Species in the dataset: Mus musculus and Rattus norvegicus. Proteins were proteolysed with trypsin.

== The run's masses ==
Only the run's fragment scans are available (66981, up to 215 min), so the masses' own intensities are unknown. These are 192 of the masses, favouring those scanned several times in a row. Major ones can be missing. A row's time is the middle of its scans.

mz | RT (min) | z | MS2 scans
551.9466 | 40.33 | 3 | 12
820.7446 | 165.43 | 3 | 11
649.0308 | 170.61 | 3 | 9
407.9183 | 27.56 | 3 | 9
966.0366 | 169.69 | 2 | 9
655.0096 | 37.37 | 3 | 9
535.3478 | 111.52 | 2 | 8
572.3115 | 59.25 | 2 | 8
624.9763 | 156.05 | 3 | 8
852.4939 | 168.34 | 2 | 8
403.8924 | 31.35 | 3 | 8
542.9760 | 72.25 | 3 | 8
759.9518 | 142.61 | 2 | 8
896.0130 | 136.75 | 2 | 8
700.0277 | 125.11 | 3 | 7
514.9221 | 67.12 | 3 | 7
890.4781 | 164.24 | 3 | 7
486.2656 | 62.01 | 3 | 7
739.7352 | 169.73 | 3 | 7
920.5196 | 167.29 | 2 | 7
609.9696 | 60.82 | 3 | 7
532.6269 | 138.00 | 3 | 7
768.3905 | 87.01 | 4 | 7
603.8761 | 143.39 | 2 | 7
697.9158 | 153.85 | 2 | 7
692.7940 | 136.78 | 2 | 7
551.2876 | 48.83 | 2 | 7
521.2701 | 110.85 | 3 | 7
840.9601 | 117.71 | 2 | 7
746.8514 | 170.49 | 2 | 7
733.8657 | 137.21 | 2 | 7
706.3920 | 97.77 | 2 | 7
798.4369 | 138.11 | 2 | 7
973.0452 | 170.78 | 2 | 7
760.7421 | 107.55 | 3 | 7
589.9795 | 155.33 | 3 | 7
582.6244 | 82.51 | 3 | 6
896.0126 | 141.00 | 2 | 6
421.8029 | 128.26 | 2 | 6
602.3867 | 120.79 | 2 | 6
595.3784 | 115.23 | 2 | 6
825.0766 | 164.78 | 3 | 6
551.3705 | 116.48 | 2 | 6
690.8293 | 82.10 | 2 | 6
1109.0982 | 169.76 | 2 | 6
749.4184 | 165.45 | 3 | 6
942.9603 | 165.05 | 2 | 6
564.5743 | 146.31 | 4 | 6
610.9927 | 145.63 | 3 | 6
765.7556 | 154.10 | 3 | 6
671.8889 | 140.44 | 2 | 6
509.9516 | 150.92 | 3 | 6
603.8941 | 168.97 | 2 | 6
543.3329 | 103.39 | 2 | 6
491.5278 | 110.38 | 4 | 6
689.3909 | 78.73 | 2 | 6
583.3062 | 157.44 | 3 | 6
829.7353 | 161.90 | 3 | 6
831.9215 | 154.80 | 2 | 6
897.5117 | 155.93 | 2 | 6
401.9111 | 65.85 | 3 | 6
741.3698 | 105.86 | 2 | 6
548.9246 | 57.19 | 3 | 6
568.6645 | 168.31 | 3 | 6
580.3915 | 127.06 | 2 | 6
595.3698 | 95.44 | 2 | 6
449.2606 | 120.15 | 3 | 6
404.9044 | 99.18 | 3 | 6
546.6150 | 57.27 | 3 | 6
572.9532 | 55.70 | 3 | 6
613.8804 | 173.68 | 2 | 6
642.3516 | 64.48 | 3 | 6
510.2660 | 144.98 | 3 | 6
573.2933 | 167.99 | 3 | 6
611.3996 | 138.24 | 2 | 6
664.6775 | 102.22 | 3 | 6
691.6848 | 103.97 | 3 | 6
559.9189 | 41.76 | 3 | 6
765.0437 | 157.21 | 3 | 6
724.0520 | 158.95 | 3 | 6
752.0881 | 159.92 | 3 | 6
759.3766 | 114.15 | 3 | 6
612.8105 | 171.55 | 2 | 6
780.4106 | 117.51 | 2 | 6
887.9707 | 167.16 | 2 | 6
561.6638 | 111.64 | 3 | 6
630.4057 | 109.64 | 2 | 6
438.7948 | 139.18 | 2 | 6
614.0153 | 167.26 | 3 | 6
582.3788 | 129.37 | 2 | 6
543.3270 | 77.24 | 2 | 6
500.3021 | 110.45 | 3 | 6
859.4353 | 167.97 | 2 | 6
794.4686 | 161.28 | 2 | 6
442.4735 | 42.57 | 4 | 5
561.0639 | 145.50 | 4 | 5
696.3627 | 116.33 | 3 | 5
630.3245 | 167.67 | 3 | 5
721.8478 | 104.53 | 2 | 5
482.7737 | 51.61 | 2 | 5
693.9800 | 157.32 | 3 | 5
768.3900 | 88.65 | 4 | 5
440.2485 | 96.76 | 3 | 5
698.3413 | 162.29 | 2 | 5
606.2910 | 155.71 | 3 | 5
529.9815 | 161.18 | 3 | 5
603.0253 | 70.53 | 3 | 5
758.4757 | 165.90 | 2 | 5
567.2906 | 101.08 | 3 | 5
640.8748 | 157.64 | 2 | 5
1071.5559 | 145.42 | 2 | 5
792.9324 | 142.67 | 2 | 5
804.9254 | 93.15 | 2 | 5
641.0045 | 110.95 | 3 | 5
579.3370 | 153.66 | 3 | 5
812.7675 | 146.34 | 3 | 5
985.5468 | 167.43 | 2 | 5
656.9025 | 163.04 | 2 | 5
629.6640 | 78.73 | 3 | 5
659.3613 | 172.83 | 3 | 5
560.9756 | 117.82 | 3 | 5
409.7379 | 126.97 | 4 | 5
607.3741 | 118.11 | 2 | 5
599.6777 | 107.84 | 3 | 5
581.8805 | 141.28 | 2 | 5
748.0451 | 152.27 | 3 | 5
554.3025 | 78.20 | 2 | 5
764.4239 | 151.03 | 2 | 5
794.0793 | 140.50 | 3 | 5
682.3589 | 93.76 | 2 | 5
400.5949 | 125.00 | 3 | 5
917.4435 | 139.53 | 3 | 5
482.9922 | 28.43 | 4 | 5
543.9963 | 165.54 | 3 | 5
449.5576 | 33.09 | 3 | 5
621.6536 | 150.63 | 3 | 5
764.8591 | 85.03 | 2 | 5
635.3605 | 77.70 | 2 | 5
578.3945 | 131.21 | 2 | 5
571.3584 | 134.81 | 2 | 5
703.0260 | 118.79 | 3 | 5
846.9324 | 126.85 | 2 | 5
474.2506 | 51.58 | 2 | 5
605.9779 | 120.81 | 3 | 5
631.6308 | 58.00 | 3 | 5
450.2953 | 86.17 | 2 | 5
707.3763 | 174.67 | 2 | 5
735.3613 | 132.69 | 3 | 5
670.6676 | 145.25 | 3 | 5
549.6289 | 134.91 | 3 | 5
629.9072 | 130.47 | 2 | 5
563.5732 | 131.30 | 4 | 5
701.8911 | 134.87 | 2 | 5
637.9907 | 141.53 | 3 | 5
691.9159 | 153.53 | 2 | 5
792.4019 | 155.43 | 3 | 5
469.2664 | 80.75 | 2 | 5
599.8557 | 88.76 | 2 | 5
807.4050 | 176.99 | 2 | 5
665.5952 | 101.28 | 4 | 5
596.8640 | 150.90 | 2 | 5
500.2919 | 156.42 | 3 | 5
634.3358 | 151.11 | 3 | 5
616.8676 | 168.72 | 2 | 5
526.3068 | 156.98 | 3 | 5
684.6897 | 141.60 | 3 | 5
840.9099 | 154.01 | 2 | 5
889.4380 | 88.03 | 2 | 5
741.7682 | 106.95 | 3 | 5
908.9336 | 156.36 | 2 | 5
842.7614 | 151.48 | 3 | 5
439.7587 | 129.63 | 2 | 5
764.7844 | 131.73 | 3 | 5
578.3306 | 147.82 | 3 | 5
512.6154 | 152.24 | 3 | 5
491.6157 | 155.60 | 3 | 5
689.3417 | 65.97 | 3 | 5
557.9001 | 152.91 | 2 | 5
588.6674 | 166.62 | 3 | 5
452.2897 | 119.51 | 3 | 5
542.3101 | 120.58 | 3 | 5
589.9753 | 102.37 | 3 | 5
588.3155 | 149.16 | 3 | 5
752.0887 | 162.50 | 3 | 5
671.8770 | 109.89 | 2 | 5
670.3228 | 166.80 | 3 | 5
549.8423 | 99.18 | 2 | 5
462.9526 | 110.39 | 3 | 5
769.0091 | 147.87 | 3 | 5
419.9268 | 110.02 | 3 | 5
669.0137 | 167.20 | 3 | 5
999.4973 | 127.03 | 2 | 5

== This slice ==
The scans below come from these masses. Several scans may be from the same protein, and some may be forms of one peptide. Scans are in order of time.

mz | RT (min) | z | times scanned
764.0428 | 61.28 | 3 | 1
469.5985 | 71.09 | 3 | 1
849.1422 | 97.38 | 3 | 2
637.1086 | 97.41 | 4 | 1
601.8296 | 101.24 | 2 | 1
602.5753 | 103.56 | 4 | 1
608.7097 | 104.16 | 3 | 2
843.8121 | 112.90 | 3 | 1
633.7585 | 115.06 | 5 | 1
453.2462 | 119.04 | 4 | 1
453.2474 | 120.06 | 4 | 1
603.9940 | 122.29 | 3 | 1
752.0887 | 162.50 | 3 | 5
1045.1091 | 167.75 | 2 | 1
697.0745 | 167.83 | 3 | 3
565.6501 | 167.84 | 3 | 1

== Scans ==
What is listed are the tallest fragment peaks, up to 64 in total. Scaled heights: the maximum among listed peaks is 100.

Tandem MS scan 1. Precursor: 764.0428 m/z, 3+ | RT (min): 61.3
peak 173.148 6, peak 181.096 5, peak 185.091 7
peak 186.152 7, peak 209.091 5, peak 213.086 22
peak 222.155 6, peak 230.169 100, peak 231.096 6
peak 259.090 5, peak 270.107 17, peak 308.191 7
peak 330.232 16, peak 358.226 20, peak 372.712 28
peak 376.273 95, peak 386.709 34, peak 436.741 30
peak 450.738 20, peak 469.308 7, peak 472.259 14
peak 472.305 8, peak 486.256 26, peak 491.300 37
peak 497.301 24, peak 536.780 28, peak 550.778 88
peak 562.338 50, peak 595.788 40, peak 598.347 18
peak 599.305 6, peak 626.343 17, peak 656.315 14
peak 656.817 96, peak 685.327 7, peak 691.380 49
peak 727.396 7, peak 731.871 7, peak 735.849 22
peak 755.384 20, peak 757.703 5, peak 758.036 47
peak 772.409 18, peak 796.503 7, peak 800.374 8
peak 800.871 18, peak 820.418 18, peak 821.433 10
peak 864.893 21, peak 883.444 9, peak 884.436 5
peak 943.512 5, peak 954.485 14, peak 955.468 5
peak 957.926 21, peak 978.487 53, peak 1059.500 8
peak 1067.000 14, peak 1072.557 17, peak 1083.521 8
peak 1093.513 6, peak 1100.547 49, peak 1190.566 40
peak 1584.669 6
Labelled peaks: 376.273 is y1 +K[+229.1629]; 491.300 is y2 +D; 562.338 is y3 +A; 691.380 is y4 +E; 820.418 is y5 +E; 978.487 is y7 +GT; 1093.513 is y8 +D; 1190.566 is y9 +P; 595.788 is y9²⁺; 358.226 is b1 +[+229.1629]-Q; 772.409 is b4 +REE; 386.709 is b4²⁺; 450.738 is b5²⁺ +Q; 486.256 is b6²⁺ +A; 1100.547 is b7 +E; 550.778 is b7²⁺; 599.305 is b8²⁺ +P; 656.817 is b9²⁺ +D; 685.327 is b10²⁺ +G; 735.849 is b11²⁺ +T; 800.374 is b12²⁺ +E; 864.893 is b13²⁺ +E; 957.926 is b15²⁺ +AD; 497.301 is b2-NH3; 626.343 is b3-NH3; 755.384 is b4-NH3; 883.444 is b5-NH3; 954.485 is b6-NH3; 1083.521 is b7-NH3; 330.232 is a1; 1072.557 is a7; 758.036 is parent-H2O³⁺; 185.091 is internal PD-CO; 213.086 is internal PD; 231.096 is internal TE; 259.090 is internal EE; 270.107 is internal PDG; 230.169 is intact tag
Match: [+229.1629]-QREEQAEPDGTEEADK[+229.1629] - 99%
Source protein: Myosin-7 (Myh7, P02564, Rattus norvegicus)

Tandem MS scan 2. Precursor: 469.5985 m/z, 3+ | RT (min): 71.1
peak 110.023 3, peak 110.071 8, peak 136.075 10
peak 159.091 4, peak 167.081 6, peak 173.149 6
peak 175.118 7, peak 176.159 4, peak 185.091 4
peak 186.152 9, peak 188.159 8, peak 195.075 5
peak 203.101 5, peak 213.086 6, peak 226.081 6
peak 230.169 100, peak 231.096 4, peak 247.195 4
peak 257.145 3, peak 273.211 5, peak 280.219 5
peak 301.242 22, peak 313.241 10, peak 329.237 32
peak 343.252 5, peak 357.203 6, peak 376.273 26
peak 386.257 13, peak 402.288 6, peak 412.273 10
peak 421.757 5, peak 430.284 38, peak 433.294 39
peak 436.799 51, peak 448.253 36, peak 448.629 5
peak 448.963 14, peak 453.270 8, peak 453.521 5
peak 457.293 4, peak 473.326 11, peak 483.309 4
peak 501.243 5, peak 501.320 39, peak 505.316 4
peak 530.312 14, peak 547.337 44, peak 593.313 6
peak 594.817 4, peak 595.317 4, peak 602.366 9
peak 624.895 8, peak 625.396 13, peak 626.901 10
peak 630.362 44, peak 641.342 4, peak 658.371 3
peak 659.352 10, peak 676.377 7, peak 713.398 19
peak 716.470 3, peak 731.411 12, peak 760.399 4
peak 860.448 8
Labelled peaks: 376.273 is y1 +K[+229.1629]; 433.294 is y2 +G; 547.337 is y3 +N; 676.377 is y4 +E; 329.237 is b1 +[+229.1629]-V; 430.284 is b2 +T; 501.320 is b3 +A; 630.362 is b4 +E; 731.411 is b5 +T; 860.448 is b6 +E; 530.312 is y3-NH3; 658.371 is y4-H2O; 659.352 is y4-NH3; 760.399 is y5-NH3; 412.273 is b2-H2O; 483.309 is b3-H2O; 713.398 is b5-H2O; 301.242 is a1; 402.288 is a2; 473.326 is a3; 602.366 is a4; 203.101 is internal ET-CO; 213.086 is internal ET-H2O; 231.096 is internal ET; 230.169 is intact tag
Match: [+229.1629]-VTAETENGK[+229.1629] - 99%
Source protein: Myosin-7 (Myh7, P02564, Rattus norvegicus) (or a close relative)

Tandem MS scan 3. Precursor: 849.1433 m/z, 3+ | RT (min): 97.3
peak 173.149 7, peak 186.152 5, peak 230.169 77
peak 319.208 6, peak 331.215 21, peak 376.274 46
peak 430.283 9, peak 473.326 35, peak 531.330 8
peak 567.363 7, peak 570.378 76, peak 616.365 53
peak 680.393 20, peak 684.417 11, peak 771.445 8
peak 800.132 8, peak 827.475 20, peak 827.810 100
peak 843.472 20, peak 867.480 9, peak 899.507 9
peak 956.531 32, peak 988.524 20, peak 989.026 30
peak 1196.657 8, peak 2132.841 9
Labelled peaks: 376.274 is y1 +K[+229.1629]; 473.326 is y2 +P; 570.378 is y3 +P; 684.417 is y4 +N; 331.215 is b1 +[+229.1629]-T; 430.283 is b2 +V; 531.330 is b3 +T; 616.365 is b7²⁺; 680.393 is b8²⁺ +Q; 867.480 is b11²⁺ +VM[+15.9949]Q; 988.524 is b13²⁺ +QN; 827.810 is parent-CH4SO³⁺; 843.472 is parent-NH3³⁺; 230.169 is intact tag; 989.026 is b13²⁺ 13C
Match: [+229.1629]-TVTVK[+229.1629]EDQVM[+15.9949]QQNPPK[+229.1629] - 99%
Source protein: Myosin-7 (Myh7, P02564, Rattus norvegicus) (or a close relative)

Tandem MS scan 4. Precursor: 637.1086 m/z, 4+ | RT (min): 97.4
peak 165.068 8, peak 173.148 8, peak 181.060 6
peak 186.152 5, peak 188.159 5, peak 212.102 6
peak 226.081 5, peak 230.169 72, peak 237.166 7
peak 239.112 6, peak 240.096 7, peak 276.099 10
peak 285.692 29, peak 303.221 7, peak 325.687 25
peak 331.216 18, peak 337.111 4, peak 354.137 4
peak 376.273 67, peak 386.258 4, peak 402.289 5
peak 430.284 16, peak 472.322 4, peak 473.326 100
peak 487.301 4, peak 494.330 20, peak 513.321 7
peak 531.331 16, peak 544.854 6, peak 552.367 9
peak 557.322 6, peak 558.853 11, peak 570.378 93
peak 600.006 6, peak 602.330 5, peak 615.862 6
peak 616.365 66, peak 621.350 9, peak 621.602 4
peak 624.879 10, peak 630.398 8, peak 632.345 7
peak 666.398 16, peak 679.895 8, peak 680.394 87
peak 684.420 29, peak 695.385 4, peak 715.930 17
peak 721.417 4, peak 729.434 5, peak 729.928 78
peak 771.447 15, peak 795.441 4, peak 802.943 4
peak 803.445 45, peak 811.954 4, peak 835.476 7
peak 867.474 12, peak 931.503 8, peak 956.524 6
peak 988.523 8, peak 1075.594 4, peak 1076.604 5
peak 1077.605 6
Same neutral mass as scan 3, at another charge and at about the same time. Recurring here: scan 3's b7²⁺, b8²⁺, b11²⁺, b13²⁺, y1, y2, y3 and y4.
Labelled peaks: 376.273 is y1 +K[+229.1629]; 473.326 is y2 +P; 237.166 is y2²⁺; 570.378 is y3 +P; 285.692 is y3²⁺; 684.420 is y4 +N; 331.216 is b1 +[+229.1629]-T; 430.284 is b2 +V; 531.331 is b3 +T; 630.398 is b4 +V; 494.330 is b5²⁺ +K[+229.1629]; 558.853 is b6²⁺ +E; 616.365 is b7²⁺ +D; 680.394 is b8²⁺ +Q; 729.928 is b9²⁺ +V; 803.445 is b10²⁺ +M[+15.9949]; 867.474 is b11²⁺ +Q; 931.503 is b12²⁺ +Q; 988.523 is b13²⁺ +N; 552.367 is y3-H2O; 513.321 is b3-H2O; 721.417 is b9-NH3²⁺; 303.221 is a1; 402.289 is a2; 212.102 is internal NP; 276.099 is internal M[+15.9949]Q; 487.301 is internal K[+229.1629]E; 602.330 is internal K[+229.1629]ED; 230.169 is intact tag
Match: [+229.1629]-TVTVK[+229.1629]EDQVM[+15.9949]QQNPPK[+229.1629] - 99%
Source protein: Myosin-7 (Myh7, P02564, Rattus norvegicus) (or a close relative)

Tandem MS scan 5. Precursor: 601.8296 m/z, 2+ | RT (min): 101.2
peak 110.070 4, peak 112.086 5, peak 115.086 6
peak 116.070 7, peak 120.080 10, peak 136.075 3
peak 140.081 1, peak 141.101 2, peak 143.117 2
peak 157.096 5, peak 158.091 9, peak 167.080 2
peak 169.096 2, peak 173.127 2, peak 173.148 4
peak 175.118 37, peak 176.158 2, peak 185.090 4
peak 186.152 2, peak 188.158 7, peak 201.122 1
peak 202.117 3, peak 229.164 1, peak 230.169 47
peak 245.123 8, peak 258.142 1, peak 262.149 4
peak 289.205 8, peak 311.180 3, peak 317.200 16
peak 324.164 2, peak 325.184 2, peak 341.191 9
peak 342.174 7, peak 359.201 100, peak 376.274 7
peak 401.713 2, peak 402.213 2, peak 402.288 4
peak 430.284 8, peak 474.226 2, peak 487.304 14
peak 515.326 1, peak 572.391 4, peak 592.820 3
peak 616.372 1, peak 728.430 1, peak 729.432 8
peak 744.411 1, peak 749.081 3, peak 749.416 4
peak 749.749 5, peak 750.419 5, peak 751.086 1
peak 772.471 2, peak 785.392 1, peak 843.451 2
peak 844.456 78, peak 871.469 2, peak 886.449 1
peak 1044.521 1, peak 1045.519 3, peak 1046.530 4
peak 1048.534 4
Labelled peaks: 175.118 is y1 +R; 262.149 is y2 +S; 359.201 is y3 +P; 474.226 is y4 +D; 886.449 is y8; 317.200 is b1 +[+229.1629]-S; 430.284 is b2 +L; 487.304 is b3 +G; 729.432 is b5 +LE; 844.456 is b6 +D; 158.091 is y1-NH3; 245.123 is y2-NH3; 341.191 is y3-H2O; 342.174 is y3-NH3; 289.205 is a1; 402.288 is a2; 592.820 is parent-H2O²⁺; 157.096 is internal PS-CO; 167.080 is internal PS-H2O; 185.090 is internal PS; 112.086 is immonium R-NH3; 230.169 is intact tag
Match: [+229.1629]-SLGLEDPSR - 99%
Source protein: DDB1- and CUL4-associated factor 6 (Dcaf6, Q9DC22, Mus musculus)

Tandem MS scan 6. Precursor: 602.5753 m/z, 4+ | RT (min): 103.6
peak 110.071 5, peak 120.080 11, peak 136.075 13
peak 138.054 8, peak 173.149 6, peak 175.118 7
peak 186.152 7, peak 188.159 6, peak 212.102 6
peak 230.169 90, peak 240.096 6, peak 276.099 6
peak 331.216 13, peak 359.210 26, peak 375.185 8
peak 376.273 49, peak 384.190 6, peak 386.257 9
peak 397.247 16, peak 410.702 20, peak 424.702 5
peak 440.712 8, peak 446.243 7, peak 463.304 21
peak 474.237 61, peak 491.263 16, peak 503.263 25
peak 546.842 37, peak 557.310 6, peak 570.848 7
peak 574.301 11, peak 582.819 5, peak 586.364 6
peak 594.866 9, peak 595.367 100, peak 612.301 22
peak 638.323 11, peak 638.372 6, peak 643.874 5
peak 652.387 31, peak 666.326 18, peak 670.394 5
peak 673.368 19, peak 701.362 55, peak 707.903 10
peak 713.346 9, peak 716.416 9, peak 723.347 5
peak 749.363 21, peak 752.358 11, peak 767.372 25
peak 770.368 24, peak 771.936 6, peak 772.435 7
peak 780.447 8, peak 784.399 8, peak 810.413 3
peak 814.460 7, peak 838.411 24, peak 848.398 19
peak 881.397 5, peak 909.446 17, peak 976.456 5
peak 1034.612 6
Labelled peaks: 376.273 is y1 +K[+229.1629]; 638.372 is y3 +FD; 546.842 is y5²⁺ +PK[+229.1629]; 595.367 is y6²⁺ +P; 397.247 is y6³⁺; 652.387 is y7²⁺ +N; 716.416 is y8²⁺ +Q; 780.447 is y9²⁺ +Q; 359.210 is b1 +[+229.1629]-E; 474.237 is b2 +D; 701.362 is b4 +QV; 848.398 is b5 +M[+15.9949]; 976.456 is b6 +Q; 586.364 is y6-H2O²⁺; 643.874 is y7-NH3²⁺; 707.903 is y8-NH3²⁺; 771.936 is y9-NH3²⁺; 784.399 is b5-CH4SO; 331.216 is a1; 446.243 is a2; 574.301 is a3; 673.368 is a4; 212.102 is internal NP; 276.099 is internal M[+15.9949]Q; 814.460 is internal PPK[+229.1629]FD; 120.080 is immonium F; 230.169 is intact tag; 772.435 is y9-NH3²⁺ 13C
Match: [+229.1629]-EDQVM[+15.9949]QQNPPK[+229.1629]FDK[+229.1629] - 99%
Source protein: Myosin-7 (Myh7, P02564, Rattus norvegicus) (or a close relative)

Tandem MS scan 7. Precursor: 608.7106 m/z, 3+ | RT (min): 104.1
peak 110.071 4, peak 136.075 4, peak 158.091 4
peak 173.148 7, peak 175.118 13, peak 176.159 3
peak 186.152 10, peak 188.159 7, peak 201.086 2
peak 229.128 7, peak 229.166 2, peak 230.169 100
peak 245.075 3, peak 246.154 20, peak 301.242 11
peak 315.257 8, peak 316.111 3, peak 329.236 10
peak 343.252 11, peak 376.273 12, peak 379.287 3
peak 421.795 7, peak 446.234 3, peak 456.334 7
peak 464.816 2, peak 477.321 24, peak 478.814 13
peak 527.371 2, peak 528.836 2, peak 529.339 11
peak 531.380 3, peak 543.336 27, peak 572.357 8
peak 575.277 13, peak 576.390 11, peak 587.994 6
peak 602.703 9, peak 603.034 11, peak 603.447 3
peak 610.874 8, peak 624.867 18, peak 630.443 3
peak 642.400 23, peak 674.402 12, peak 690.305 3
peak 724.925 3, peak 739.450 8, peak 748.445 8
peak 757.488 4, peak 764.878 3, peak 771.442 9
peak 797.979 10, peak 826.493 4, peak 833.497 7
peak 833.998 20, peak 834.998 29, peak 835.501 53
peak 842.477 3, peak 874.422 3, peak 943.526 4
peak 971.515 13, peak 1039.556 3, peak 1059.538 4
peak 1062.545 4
Labelled peaks: 376.273 is y1 +K[+229.1629]; 477.321 is y2 +T; 576.390 is y3 +V; 739.450 is y4 +Y; 1039.556 is y7 +GNE; 748.445 is y9²⁺ +K[+229.1629]V; 329.236 is b1 +[+229.1629]-V; 421.795 is b4²⁺ +K[+229.1629]VG; 478.814 is b5²⁺ +N; 543.336 is b6²⁺ +E; 624.867 is b7²⁺ +Y; 674.402 is b8²⁺ +V; 724.925 is b9²⁺ +T; 301.242 is a1; 602.703 is parent-H2O³⁺; 603.034 is parent-NH3³⁺; 136.075 is immonium Y; 230.169 is intact tag
Match: [+229.1629]-VK[+229.1629]VGNEYVTK[+229.1629] - 99%
Source protein: Myosin-7 (Myh7, P02564, Rattus norvegicus) (or a close relative)

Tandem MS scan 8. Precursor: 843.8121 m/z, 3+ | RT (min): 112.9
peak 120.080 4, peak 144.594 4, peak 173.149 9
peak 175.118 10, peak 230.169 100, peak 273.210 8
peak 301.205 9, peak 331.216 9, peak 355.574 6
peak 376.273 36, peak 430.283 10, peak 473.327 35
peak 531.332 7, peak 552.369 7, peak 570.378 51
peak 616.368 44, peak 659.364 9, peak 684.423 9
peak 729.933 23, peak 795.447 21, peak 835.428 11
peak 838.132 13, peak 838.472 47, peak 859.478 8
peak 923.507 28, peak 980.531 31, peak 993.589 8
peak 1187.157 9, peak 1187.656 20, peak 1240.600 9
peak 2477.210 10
Relative to scan 4, the neutral mass is about 15.99 Da lighter. Recurring here: scan 4's b2, b3, b7²⁺, b9²⁺, y1, y2, y3 and y4. Shifted by that mass, divided by the ion's charge: scan 4's b10²⁺ to 795.447, b11²⁺ to 859.478, b12²⁺ to 923.507, b13²⁺ to 980.531.
Labelled peaks: 376.273 is y1 +K[+229.1629]; 473.327 is y2 +P; 570.378 is y3 +P; 684.423 is y4 +N; 331.216 is b1 +[+229.1629]-T; 430.283 is b2 +V; 531.332 is b3 +T; 616.368 is b7²⁺; 729.933 is b9²⁺ +QV; 795.447 is b10²⁺ +M; 859.478 is b11²⁺ +Q; 923.507 is b12²⁺ +Q; 980.531 is b13²⁺ +N; 552.369 is y3-H2O; 838.132 is parent-NH3³⁺; 230.169 is intact tag
Match: [+229.1629]-TVTVK[+229.1629]EDQVMQQNPPK[+229.1629] - 99%
Source protein: Myosin-7 (Myh7, P02564, Rattus norvegicus) (or a close relative)

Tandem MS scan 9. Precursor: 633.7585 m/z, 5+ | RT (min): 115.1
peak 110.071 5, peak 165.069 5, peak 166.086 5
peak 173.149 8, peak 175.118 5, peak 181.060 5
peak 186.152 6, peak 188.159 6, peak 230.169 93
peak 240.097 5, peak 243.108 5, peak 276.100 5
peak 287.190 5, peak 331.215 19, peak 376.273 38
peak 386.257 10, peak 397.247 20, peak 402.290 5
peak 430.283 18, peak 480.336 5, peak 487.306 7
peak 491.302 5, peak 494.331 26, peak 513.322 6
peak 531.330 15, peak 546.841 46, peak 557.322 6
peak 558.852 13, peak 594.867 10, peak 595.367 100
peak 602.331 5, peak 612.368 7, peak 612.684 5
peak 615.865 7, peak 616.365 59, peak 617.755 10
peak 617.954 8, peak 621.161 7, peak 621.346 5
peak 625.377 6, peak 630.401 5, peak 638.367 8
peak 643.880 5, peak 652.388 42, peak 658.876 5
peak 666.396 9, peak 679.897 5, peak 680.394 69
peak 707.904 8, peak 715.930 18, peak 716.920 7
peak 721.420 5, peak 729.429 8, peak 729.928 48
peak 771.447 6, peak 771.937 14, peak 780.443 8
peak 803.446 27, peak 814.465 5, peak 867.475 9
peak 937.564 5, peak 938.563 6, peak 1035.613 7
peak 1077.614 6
Against scan 3, this peptide measures about 619.35 Da heavier. Shared peaks include scan 3's b1, b2, b3, b7²⁺, b8²⁺, b11²⁺ and y1.
Labelled peaks: 376.273 is y1 +K[+229.1629]; 491.302 is y2 +D; 638.367 is y3 +F; 546.841 is y5²⁺ +PK[+229.1629]; 595.367 is y6²⁺ +P; 397.247 is y6³⁺; 652.388 is y7²⁺ +N; 780.443 is y9²⁺ +QQ; 331.215 is b1 +[+229.1629]-T; 430.283 is b2 +V; 531.330 is b3 +T; 630.401 is b4 +V; 494.331 is b5²⁺ +K[+229.1629]; 558.852 is b6²⁺ +E; 616.365 is b7²⁺ +D; 680.394 is b8²⁺ +Q; 729.928 is b9²⁺ +V; 803.446 is b10²⁺ +M[+15.9949]; 867.475 is b11²⁺ +Q; 621.346 is y3-NH3; 643.880 is y7-NH3²⁺; 707.904 is y8-NH3²⁺; 771.447 is y9-H2O²⁺; 771.937 is y9-NH3²⁺; 513.322 is b3-H2O; 721.420 is b9-NH3²⁺; 402.290 is a2; 243.108 is internal QN; 276.100 is internal M[+15.9949]Q; 487.306 is internal K[+229.1629]E; 602.331 is internal K[+229.1629]ED; 814.465 is internal PPK[+229.1629]FD; 230.169 is intact tag
Match: [+229.1629]-TVTVK[+229.1629]EDQVM[+15.9949]QQNPPK[+229.1629]FDK[+229.1629] - 99%
Source protein: Myosin-7 (Myh7, P02564, Rattus norvegicus) (or a close relative)

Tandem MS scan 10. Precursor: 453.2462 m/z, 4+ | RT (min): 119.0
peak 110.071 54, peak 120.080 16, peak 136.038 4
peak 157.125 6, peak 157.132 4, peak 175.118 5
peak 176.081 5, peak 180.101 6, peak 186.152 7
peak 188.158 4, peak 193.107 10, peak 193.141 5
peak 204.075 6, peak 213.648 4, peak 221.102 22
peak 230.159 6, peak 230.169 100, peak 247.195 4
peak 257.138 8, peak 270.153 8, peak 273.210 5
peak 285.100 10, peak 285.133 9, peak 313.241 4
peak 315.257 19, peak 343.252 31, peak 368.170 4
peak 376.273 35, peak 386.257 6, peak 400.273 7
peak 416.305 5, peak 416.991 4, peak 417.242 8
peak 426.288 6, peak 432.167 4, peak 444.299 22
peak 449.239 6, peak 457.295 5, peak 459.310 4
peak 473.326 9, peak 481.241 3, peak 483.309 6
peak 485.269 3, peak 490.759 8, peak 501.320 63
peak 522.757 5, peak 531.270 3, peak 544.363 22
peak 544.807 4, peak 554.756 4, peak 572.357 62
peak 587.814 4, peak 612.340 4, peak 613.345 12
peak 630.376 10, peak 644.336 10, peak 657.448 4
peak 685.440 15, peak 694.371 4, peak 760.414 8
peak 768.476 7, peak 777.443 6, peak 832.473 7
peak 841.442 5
Labelled peaks: 376.273 is y1 +K[+229.1629]; 694.371 is y4 +GNM[+15.9949]; 841.442 is y5 +F; 343.252 is b1 +[+229.1629]-L; 444.299 is b2 +T; 501.320 is b3 +G; 572.357 is b4 +A; 685.440 is b5 +I; 832.473 is b6 +M[+15.9949]; 485.269 is b7²⁺ +H; 644.336 is b10²⁺ +FGN; 459.310 is y2-CH4SO; 630.376 is y4-CH4SO; 777.443 is y5-CH4SO; 481.241 is y6-NH3²⁺; 554.756 is y7-NH3²⁺; 426.288 is b2-H2O; 483.309 is b3-H2O; 768.476 is b6-CH4SO; 315.257 is a1; 416.305 is a2; 473.326 is a3; 544.363 is a4; 657.448 is a5; 257.138 is internal HF-CO; 285.100 is internal M[+15.9949]H; 285.133 is internal HF; 432.167 is internal M[+15.9949]HF; 110.071 is immonium H; 120.080 is immonium F; 230.169 is intact tag
Match: [+229.1629]-LTGAIM[+15.9949]HFGNM[+15.9949]K[+229.1629] - 98%
Source protein: Myosin-7 (Myh7, P02564, Rattus norvegicus)

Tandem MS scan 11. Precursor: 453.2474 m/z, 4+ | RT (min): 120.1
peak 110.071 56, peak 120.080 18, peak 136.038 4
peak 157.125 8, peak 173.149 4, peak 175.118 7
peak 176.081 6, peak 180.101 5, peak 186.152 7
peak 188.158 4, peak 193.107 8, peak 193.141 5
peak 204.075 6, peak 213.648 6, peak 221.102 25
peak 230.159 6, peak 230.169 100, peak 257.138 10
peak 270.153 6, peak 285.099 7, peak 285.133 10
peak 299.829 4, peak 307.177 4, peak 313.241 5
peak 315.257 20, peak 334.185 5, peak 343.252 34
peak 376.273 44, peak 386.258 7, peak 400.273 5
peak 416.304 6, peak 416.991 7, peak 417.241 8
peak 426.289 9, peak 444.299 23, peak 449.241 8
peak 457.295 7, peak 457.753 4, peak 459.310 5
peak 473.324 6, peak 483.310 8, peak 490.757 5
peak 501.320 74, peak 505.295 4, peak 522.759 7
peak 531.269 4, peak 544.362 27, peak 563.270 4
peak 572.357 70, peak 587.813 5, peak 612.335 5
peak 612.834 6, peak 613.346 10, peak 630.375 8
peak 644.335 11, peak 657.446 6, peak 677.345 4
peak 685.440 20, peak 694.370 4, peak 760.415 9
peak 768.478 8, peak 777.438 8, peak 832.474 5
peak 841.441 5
Same precursor as scan 10. Shared peaks include scan 10's b3, b4, b5, b6, b10²⁺, y1, y4 and y5.
Labelled peaks: 376.273 is y1 +K[+229.1629]; 694.370 is y4 +GNM[+15.9949]; 841.441 is y5 +F; 563.270 is y7²⁺ +M[+15.9949]H; 343.252 is b1 +[+229.1629]-L; 444.299 is b2 +T; 501.320 is b3 +G; 572.357 is b4 +A; 685.440 is b5 +I; 832.474 is b6 +M[+15.9949]; 644.335 is b10²⁺; 459.310 is y2-CH4SO; 505.295 is y2-H2O; 630.375 is y4-CH4SO; 677.345 is y4-NH3; 777.438 is y5-CH4SO; 531.269 is y7-CH4SO²⁺; 426.289 is b2-H2O; 483.310 is b3-H2O; 768.478 is b6-CH4SO; 315.257 is a1; 416.304 is a2; 473.324 is a3; 544.362 is a4; 657.446 is a5; 257.138 is internal HF-CO; 285.099 is internal M[+15.9949]H; 285.133 is internal HF; 110.071 is immonium H; 120.080 is immonium F; 230.169 is intact tag
Match: [+229.1629]-LTGAIM[+15.9949]HFGNM[+15.9949]K[+229.1629] - 98%
Source protein: Myosin-7 (Myh7, P02564, Rattus norvegicus)

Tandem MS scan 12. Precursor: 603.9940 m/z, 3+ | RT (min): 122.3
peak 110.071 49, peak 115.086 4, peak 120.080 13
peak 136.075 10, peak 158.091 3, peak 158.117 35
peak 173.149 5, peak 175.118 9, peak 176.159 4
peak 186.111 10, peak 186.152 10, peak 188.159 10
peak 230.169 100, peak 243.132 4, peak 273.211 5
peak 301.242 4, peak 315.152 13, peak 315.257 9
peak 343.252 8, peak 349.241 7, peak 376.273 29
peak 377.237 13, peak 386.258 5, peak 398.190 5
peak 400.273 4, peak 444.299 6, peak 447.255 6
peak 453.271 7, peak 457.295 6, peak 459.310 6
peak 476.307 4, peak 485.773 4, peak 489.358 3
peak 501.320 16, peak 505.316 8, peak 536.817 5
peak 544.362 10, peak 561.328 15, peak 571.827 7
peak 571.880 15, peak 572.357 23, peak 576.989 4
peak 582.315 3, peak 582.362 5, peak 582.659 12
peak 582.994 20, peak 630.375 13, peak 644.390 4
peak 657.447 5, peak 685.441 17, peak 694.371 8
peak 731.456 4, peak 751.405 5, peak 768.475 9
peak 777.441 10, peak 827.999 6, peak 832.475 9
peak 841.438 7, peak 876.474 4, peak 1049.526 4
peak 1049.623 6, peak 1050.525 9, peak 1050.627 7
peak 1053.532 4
The same neutral mass as scan 11, at another charge, but 2 min later. Shared peaks include that scan's b2, b3, b4, b5, b6, y1, y4 and y5.
Labelled peaks: 376.273 is y1 +K[+229.1629]; 694.371 is y4 +GNM[+15.9949]; 841.438 is y5 +F; 343.252 is b1 +[+229.1629]-L; 444.299 is b2 +T; 501.320 is b3 +G; 572.357 is b4 +A; 685.441 is b5 +I; 832.475 is b6 +M[+15.9949]; 459.310 is y2-CH4SO; 630.375 is y4-CH4SO; 777.441 is y5-CH4SO; 768.475 is b6-CH4SO; 315.257 is a1; 544.362 is a4; 657.447 is a5; 582.659 is parent-CH4SO³⁺; 110.071 is immonium H; 120.080 is immonium F; 230.169 is intact tag; 582.994 is parent-CH4SO³⁺ 13C
Match: [+229.1629]-LTGAIM[+15.9949]HFGNM[+15.9949]K[+229.1629] - 95%
Source protein: Myosin-7 (Myh7, P02564, Rattus norvegicus)

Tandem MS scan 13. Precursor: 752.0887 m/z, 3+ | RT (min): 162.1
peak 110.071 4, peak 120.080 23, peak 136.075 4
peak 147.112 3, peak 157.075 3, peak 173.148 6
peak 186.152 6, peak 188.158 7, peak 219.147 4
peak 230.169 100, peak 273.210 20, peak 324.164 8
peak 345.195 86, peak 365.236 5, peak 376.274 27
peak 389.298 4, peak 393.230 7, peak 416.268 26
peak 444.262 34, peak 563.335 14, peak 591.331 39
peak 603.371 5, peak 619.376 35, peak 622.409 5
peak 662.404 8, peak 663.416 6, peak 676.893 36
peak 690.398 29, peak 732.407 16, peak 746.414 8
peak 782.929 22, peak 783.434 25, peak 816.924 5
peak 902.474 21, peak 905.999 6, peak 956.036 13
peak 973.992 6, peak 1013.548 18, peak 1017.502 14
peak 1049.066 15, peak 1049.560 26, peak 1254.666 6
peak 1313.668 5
Labelled peaks: 376.274 is y1 +K[+229.1629]; 622.409 is y3 +FV; 619.376 is y6²⁺ +K[+229.1629]EE; 676.893 is y7²⁺ +D; 782.929 is y9²⁺ +PD; 905.999 is y11²⁺ +FV; 345.195 is b1 +[+229.1629]-D; 444.262 is b2 +V; 591.331 is b3 +F; 690.398 is b4 +V; 902.474 is b6 +PD; 1017.502 is b7 +D; 816.924 is b10²⁺ +K[+229.1629]EE; 416.268 is a2; 563.335 is a3; 662.404 is a4; 746.414 is parent-NH3³⁺; 120.080 is immonium F; 230.169 is intact tag; 783.434 is y9²⁺ 13C
Match: [+229.1629]-DVFVPDDK[+229.1629]EEFVK[+229.1629] - 99%
Source protein: Myosin-7 (Myh7, P02564, Rattus norvegicus)

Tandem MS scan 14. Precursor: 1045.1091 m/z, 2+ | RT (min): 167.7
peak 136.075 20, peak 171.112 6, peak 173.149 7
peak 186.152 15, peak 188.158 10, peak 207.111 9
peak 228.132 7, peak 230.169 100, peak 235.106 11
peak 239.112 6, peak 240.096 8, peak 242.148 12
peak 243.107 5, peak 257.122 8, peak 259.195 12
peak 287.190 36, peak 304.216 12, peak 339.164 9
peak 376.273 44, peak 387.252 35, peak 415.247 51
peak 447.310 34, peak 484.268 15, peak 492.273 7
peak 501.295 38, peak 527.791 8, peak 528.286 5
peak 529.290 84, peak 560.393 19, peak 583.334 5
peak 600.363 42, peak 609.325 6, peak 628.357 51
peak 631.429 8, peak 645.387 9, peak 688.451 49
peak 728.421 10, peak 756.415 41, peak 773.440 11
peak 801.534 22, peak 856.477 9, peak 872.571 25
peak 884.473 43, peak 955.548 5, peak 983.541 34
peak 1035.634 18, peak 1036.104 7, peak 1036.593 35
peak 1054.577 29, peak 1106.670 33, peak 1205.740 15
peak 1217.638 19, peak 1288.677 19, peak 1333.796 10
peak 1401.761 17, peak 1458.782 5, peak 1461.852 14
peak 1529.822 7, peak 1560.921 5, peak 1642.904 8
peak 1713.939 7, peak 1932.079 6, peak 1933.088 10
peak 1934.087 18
Labelled peaks: 376.273 is y1 +K[+229.1629]; 447.310 is y2 +A; 560.393 is y3 +L; 631.429 is y4 +A; 688.451 is y5 +G; 801.534 is y6 +I; 872.571 is y7 +A; 1035.634 is y8 +Y; 1106.670 is y9 +A; 1205.740 is y10 +V; 1333.796 is y11 +Q; 1461.852 is y12 +Q; 1560.921 is y13 +V; 287.190 is b1 +[+229.1629]-G; 415.247 is b2 +Q; 529.290 is b3 +N; 628.357 is b4 +V; 756.415 is b5 +Q; 884.473 is b6 +Q; 983.541 is b7 +V; 1054.577 is b8 +A; 1217.638 is b9 +Y; 1288.677 is b10 +A; 1401.761 is b11 +I; 1458.782 is b12 +G; 1529.822 is b13 +A; 1642.904 is b14 +L; 1713.939 is b15 +A; 259.195 is a1; 387.252 is a2; 501.295 is a3; 600.363 is a4; 728.421 is a5; 856.477 is a6; 955.548 is a7; 1036.104 is parent-H2O²⁺; 1036.593 is parent-NH3²⁺; 171.112 is internal VA; 207.111 is internal AY-CO; 228.132 is internal VQ; 235.106 is internal AY; 242.148 is internal AIG; 243.107 is internal QN; 257.122 is internal QQ; 136.075 is immonium Y; 230.169 is intact tag
Match: [+229.1629]-GQNVQQVAYAIGALAK[+229.1629] - 99%
Source protein: Myosin-7 (Myh7, P02564, Rattus norvegicus)

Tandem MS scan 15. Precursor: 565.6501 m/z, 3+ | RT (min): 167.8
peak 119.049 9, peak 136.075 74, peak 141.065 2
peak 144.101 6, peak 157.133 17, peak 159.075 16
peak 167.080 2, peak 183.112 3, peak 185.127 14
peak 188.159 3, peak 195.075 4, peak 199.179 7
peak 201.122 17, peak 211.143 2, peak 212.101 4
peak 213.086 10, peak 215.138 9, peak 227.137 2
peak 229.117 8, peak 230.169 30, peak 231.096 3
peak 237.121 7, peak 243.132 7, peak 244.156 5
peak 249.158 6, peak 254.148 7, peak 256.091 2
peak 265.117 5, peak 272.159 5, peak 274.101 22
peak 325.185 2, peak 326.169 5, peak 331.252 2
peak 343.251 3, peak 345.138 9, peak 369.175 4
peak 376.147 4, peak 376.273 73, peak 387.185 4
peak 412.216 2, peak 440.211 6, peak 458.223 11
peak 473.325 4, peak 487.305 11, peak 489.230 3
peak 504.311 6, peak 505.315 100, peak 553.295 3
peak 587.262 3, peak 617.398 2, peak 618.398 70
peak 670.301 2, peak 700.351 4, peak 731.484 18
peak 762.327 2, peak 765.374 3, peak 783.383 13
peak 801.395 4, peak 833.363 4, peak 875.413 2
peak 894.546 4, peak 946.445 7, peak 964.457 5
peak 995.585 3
Labelled peaks: 376.273 is y1 +K[+229.1629]; 505.315 is y2 +E; 618.398 is y3 +L; 731.484 is y4 +L; 894.546 is y5 +Y; 995.585 is y6 +T; 185.127 is b2 +LA; 272.159 is b3 +S; 458.223 is b5 +AD; 700.351 is b7 +IE; 801.395 is b8 +T; 964.457 is b9 +Y; 487.305 is y2-H2O; 244.156 is y2-H2O²⁺; 254.148 is b3-H2O; 325.185 is b4-H2O; 440.211 is b5-H2O; 553.295 is b6-H2O; 783.383 is b8-H2O; 946.445 is b9-H2O; 157.133 is a2; 141.065 is internal AS-H2O; 159.075 is internal AS; 201.122 is internal DI-CO; 213.086 is internal ET-H2O; 215.138 is internal IE-CO; 229.117 is internal DI; 231.096 is internal ET; 237.121 is internal TY-CO; 243.132 is internal IE; 256.091 is internal SAD-H2O; 265.117 is internal TY; 274.101 is internal SAD; 345.138 is internal ASAD; 387.185 is internal SADI; 136.075 is immonium Y; 230.169 is intact tag
Match: LASADIETYLLEK[+229.1629] - 99%
Source protein: Myosin-7 (Myh7, P02564, Rattus norvegicus) (or a close relative)

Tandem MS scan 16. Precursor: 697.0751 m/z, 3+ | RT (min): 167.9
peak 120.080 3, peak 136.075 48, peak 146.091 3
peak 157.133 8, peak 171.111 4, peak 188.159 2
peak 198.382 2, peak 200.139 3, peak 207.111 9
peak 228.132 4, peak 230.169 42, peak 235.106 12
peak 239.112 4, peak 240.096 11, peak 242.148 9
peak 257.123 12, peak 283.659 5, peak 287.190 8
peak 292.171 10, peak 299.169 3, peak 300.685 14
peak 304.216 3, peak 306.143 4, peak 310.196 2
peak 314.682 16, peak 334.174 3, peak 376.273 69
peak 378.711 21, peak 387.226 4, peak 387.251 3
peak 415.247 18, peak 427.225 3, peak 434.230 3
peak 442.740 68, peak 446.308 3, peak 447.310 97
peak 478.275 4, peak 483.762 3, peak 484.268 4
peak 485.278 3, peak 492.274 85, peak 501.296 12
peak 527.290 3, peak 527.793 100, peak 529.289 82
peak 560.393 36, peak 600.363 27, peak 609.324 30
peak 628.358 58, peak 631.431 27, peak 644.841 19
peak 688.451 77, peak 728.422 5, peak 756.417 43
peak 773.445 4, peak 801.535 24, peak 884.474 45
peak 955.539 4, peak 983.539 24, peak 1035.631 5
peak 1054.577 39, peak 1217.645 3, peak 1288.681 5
The same neutral mass as scan 14, at another charge and at about the same time. The peaks in common include scan 14's b10, y1, y2, y3, y4, y5, y6 and y8.
Labelled peaks: 376.273 is y1 +K[+229.1629]; 447.310 is y2 +A; 560.393 is y3 +L; 631.431 is y4 +A; 688.451 is y5 +G; 801.535 is y6 +I; 1035.631 is y8 +YA; 287.190 is b1 +[+229.1629]-G; 415.247 is b2 +Q; 529.289 is b3 +N; 628.358 is b4 +V; 756.417 is b5 +Q; 884.474 is b6 +Q; 983.539 is b7 +V; 1054.577 is b8 +A; 1217.645 is b9 +Y; 1288.681 is b10 +A; 387.251 is a2; 501.296 is a3; 600.363 is a4; 728.422 is a5; 171.111 is internal VA; 200.139 is internal VQ-CO; 207.111 is internal AY-CO; 228.132 is internal VQ; 235.106 is internal AY; 242.148 is internal AIG; 257.123 is internal QQ; 299.169 is internal QVA; 306.143 is internal AYA; 334.174 is internal VAY; 427.225 is internal QQVA; 136.075 is immonium Y; 230.169 is intact tag
Match: [+229.1629]-GQNVQQVAYAIGALAK[+229.1629] - 99%
Source protein: Myosin-7 (Myh7, P02564, Rattus norvegicus)

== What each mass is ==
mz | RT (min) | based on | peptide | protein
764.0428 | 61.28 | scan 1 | [+229.1629]-QREEQAEPDGTEEADK[+229.1629] | Myh7
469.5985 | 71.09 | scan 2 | [+229.1629]-VTAETENGK[+229.1629] | Myh7 (or a close relative)
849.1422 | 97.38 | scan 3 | [+229.1629]-TVTVK[+229.1629]EDQVM[+15.9949]QQNPPK[+229.1629] | Myh7 (or a close relative)
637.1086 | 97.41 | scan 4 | [+229.1629]-TVTVK[+229.1629]EDQVM[+15.9949]QQNPPK[+229.1629] | Myh7 (or a close relative)
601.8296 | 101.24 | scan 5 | [+229.1629]-SLGLEDPSR | Dcaf6
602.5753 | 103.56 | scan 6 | [+229.1629]-EDQVM[+15.9949]QQNPPK[+229.1629]FDK[+229.1629] | Myh7 (or a close relative)
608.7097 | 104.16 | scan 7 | [+229.1629]-VK[+229.1629]VGNEYVTK[+229.1629] | Myh7 (or a close relative)
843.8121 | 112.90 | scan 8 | [+229.1629]-TVTVK[+229.1629]EDQVMQQNPPK[+229.1629] | Myh7 (or a close relative)
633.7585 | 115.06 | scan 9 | [+229.1629]-TVTVK[+229.1629]EDQVM[+15.9949]QQNPPK[+229.1629]FDK[+229.1629] | Myh7 (or a close relative)
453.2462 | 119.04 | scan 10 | [+229.1629]-LTGAIM[+15.9949]HFGNM[+15.9949]K[+229.1629] | Myh7
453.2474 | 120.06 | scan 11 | [+229.1629]-LTGAIM[+15.9949]HFGNM[+15.9949]K[+229.1629] | Myh7
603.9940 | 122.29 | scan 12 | [+229.1629]-LTGAIM[+15.9949]HFGNM[+15.9949]K[+229.1629] | Myh7
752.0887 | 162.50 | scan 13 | [+229.1629]-DVFVPDDK[+229.1629]EEFVK[+229.1629] | Myh7
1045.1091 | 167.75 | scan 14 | [+229.1629]-GQNVQQVAYAIGALAK[+229.1629] | Myh7
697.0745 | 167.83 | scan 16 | [+229.1629]-GQNVQQVAYAIGALAK[+229.1629] | Myh7
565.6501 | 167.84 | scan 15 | LASADIETYLLEK[+229.1629] | Myh7 (or a close relative)

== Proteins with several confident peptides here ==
- Scans 1, 2, 3, 4, 6, 7, 8, 9, 10, 11, 12, 13, 14, 15 and 16: 10 peptides of Myosin-7 (Myh7, P02564, Rattus norvegicus). These scans cover residues 36-48, 59-86, 258-270, 352-363, 368-383 and 404-429 of its 1935 residues. 6 of the peptides could also come from a close relative.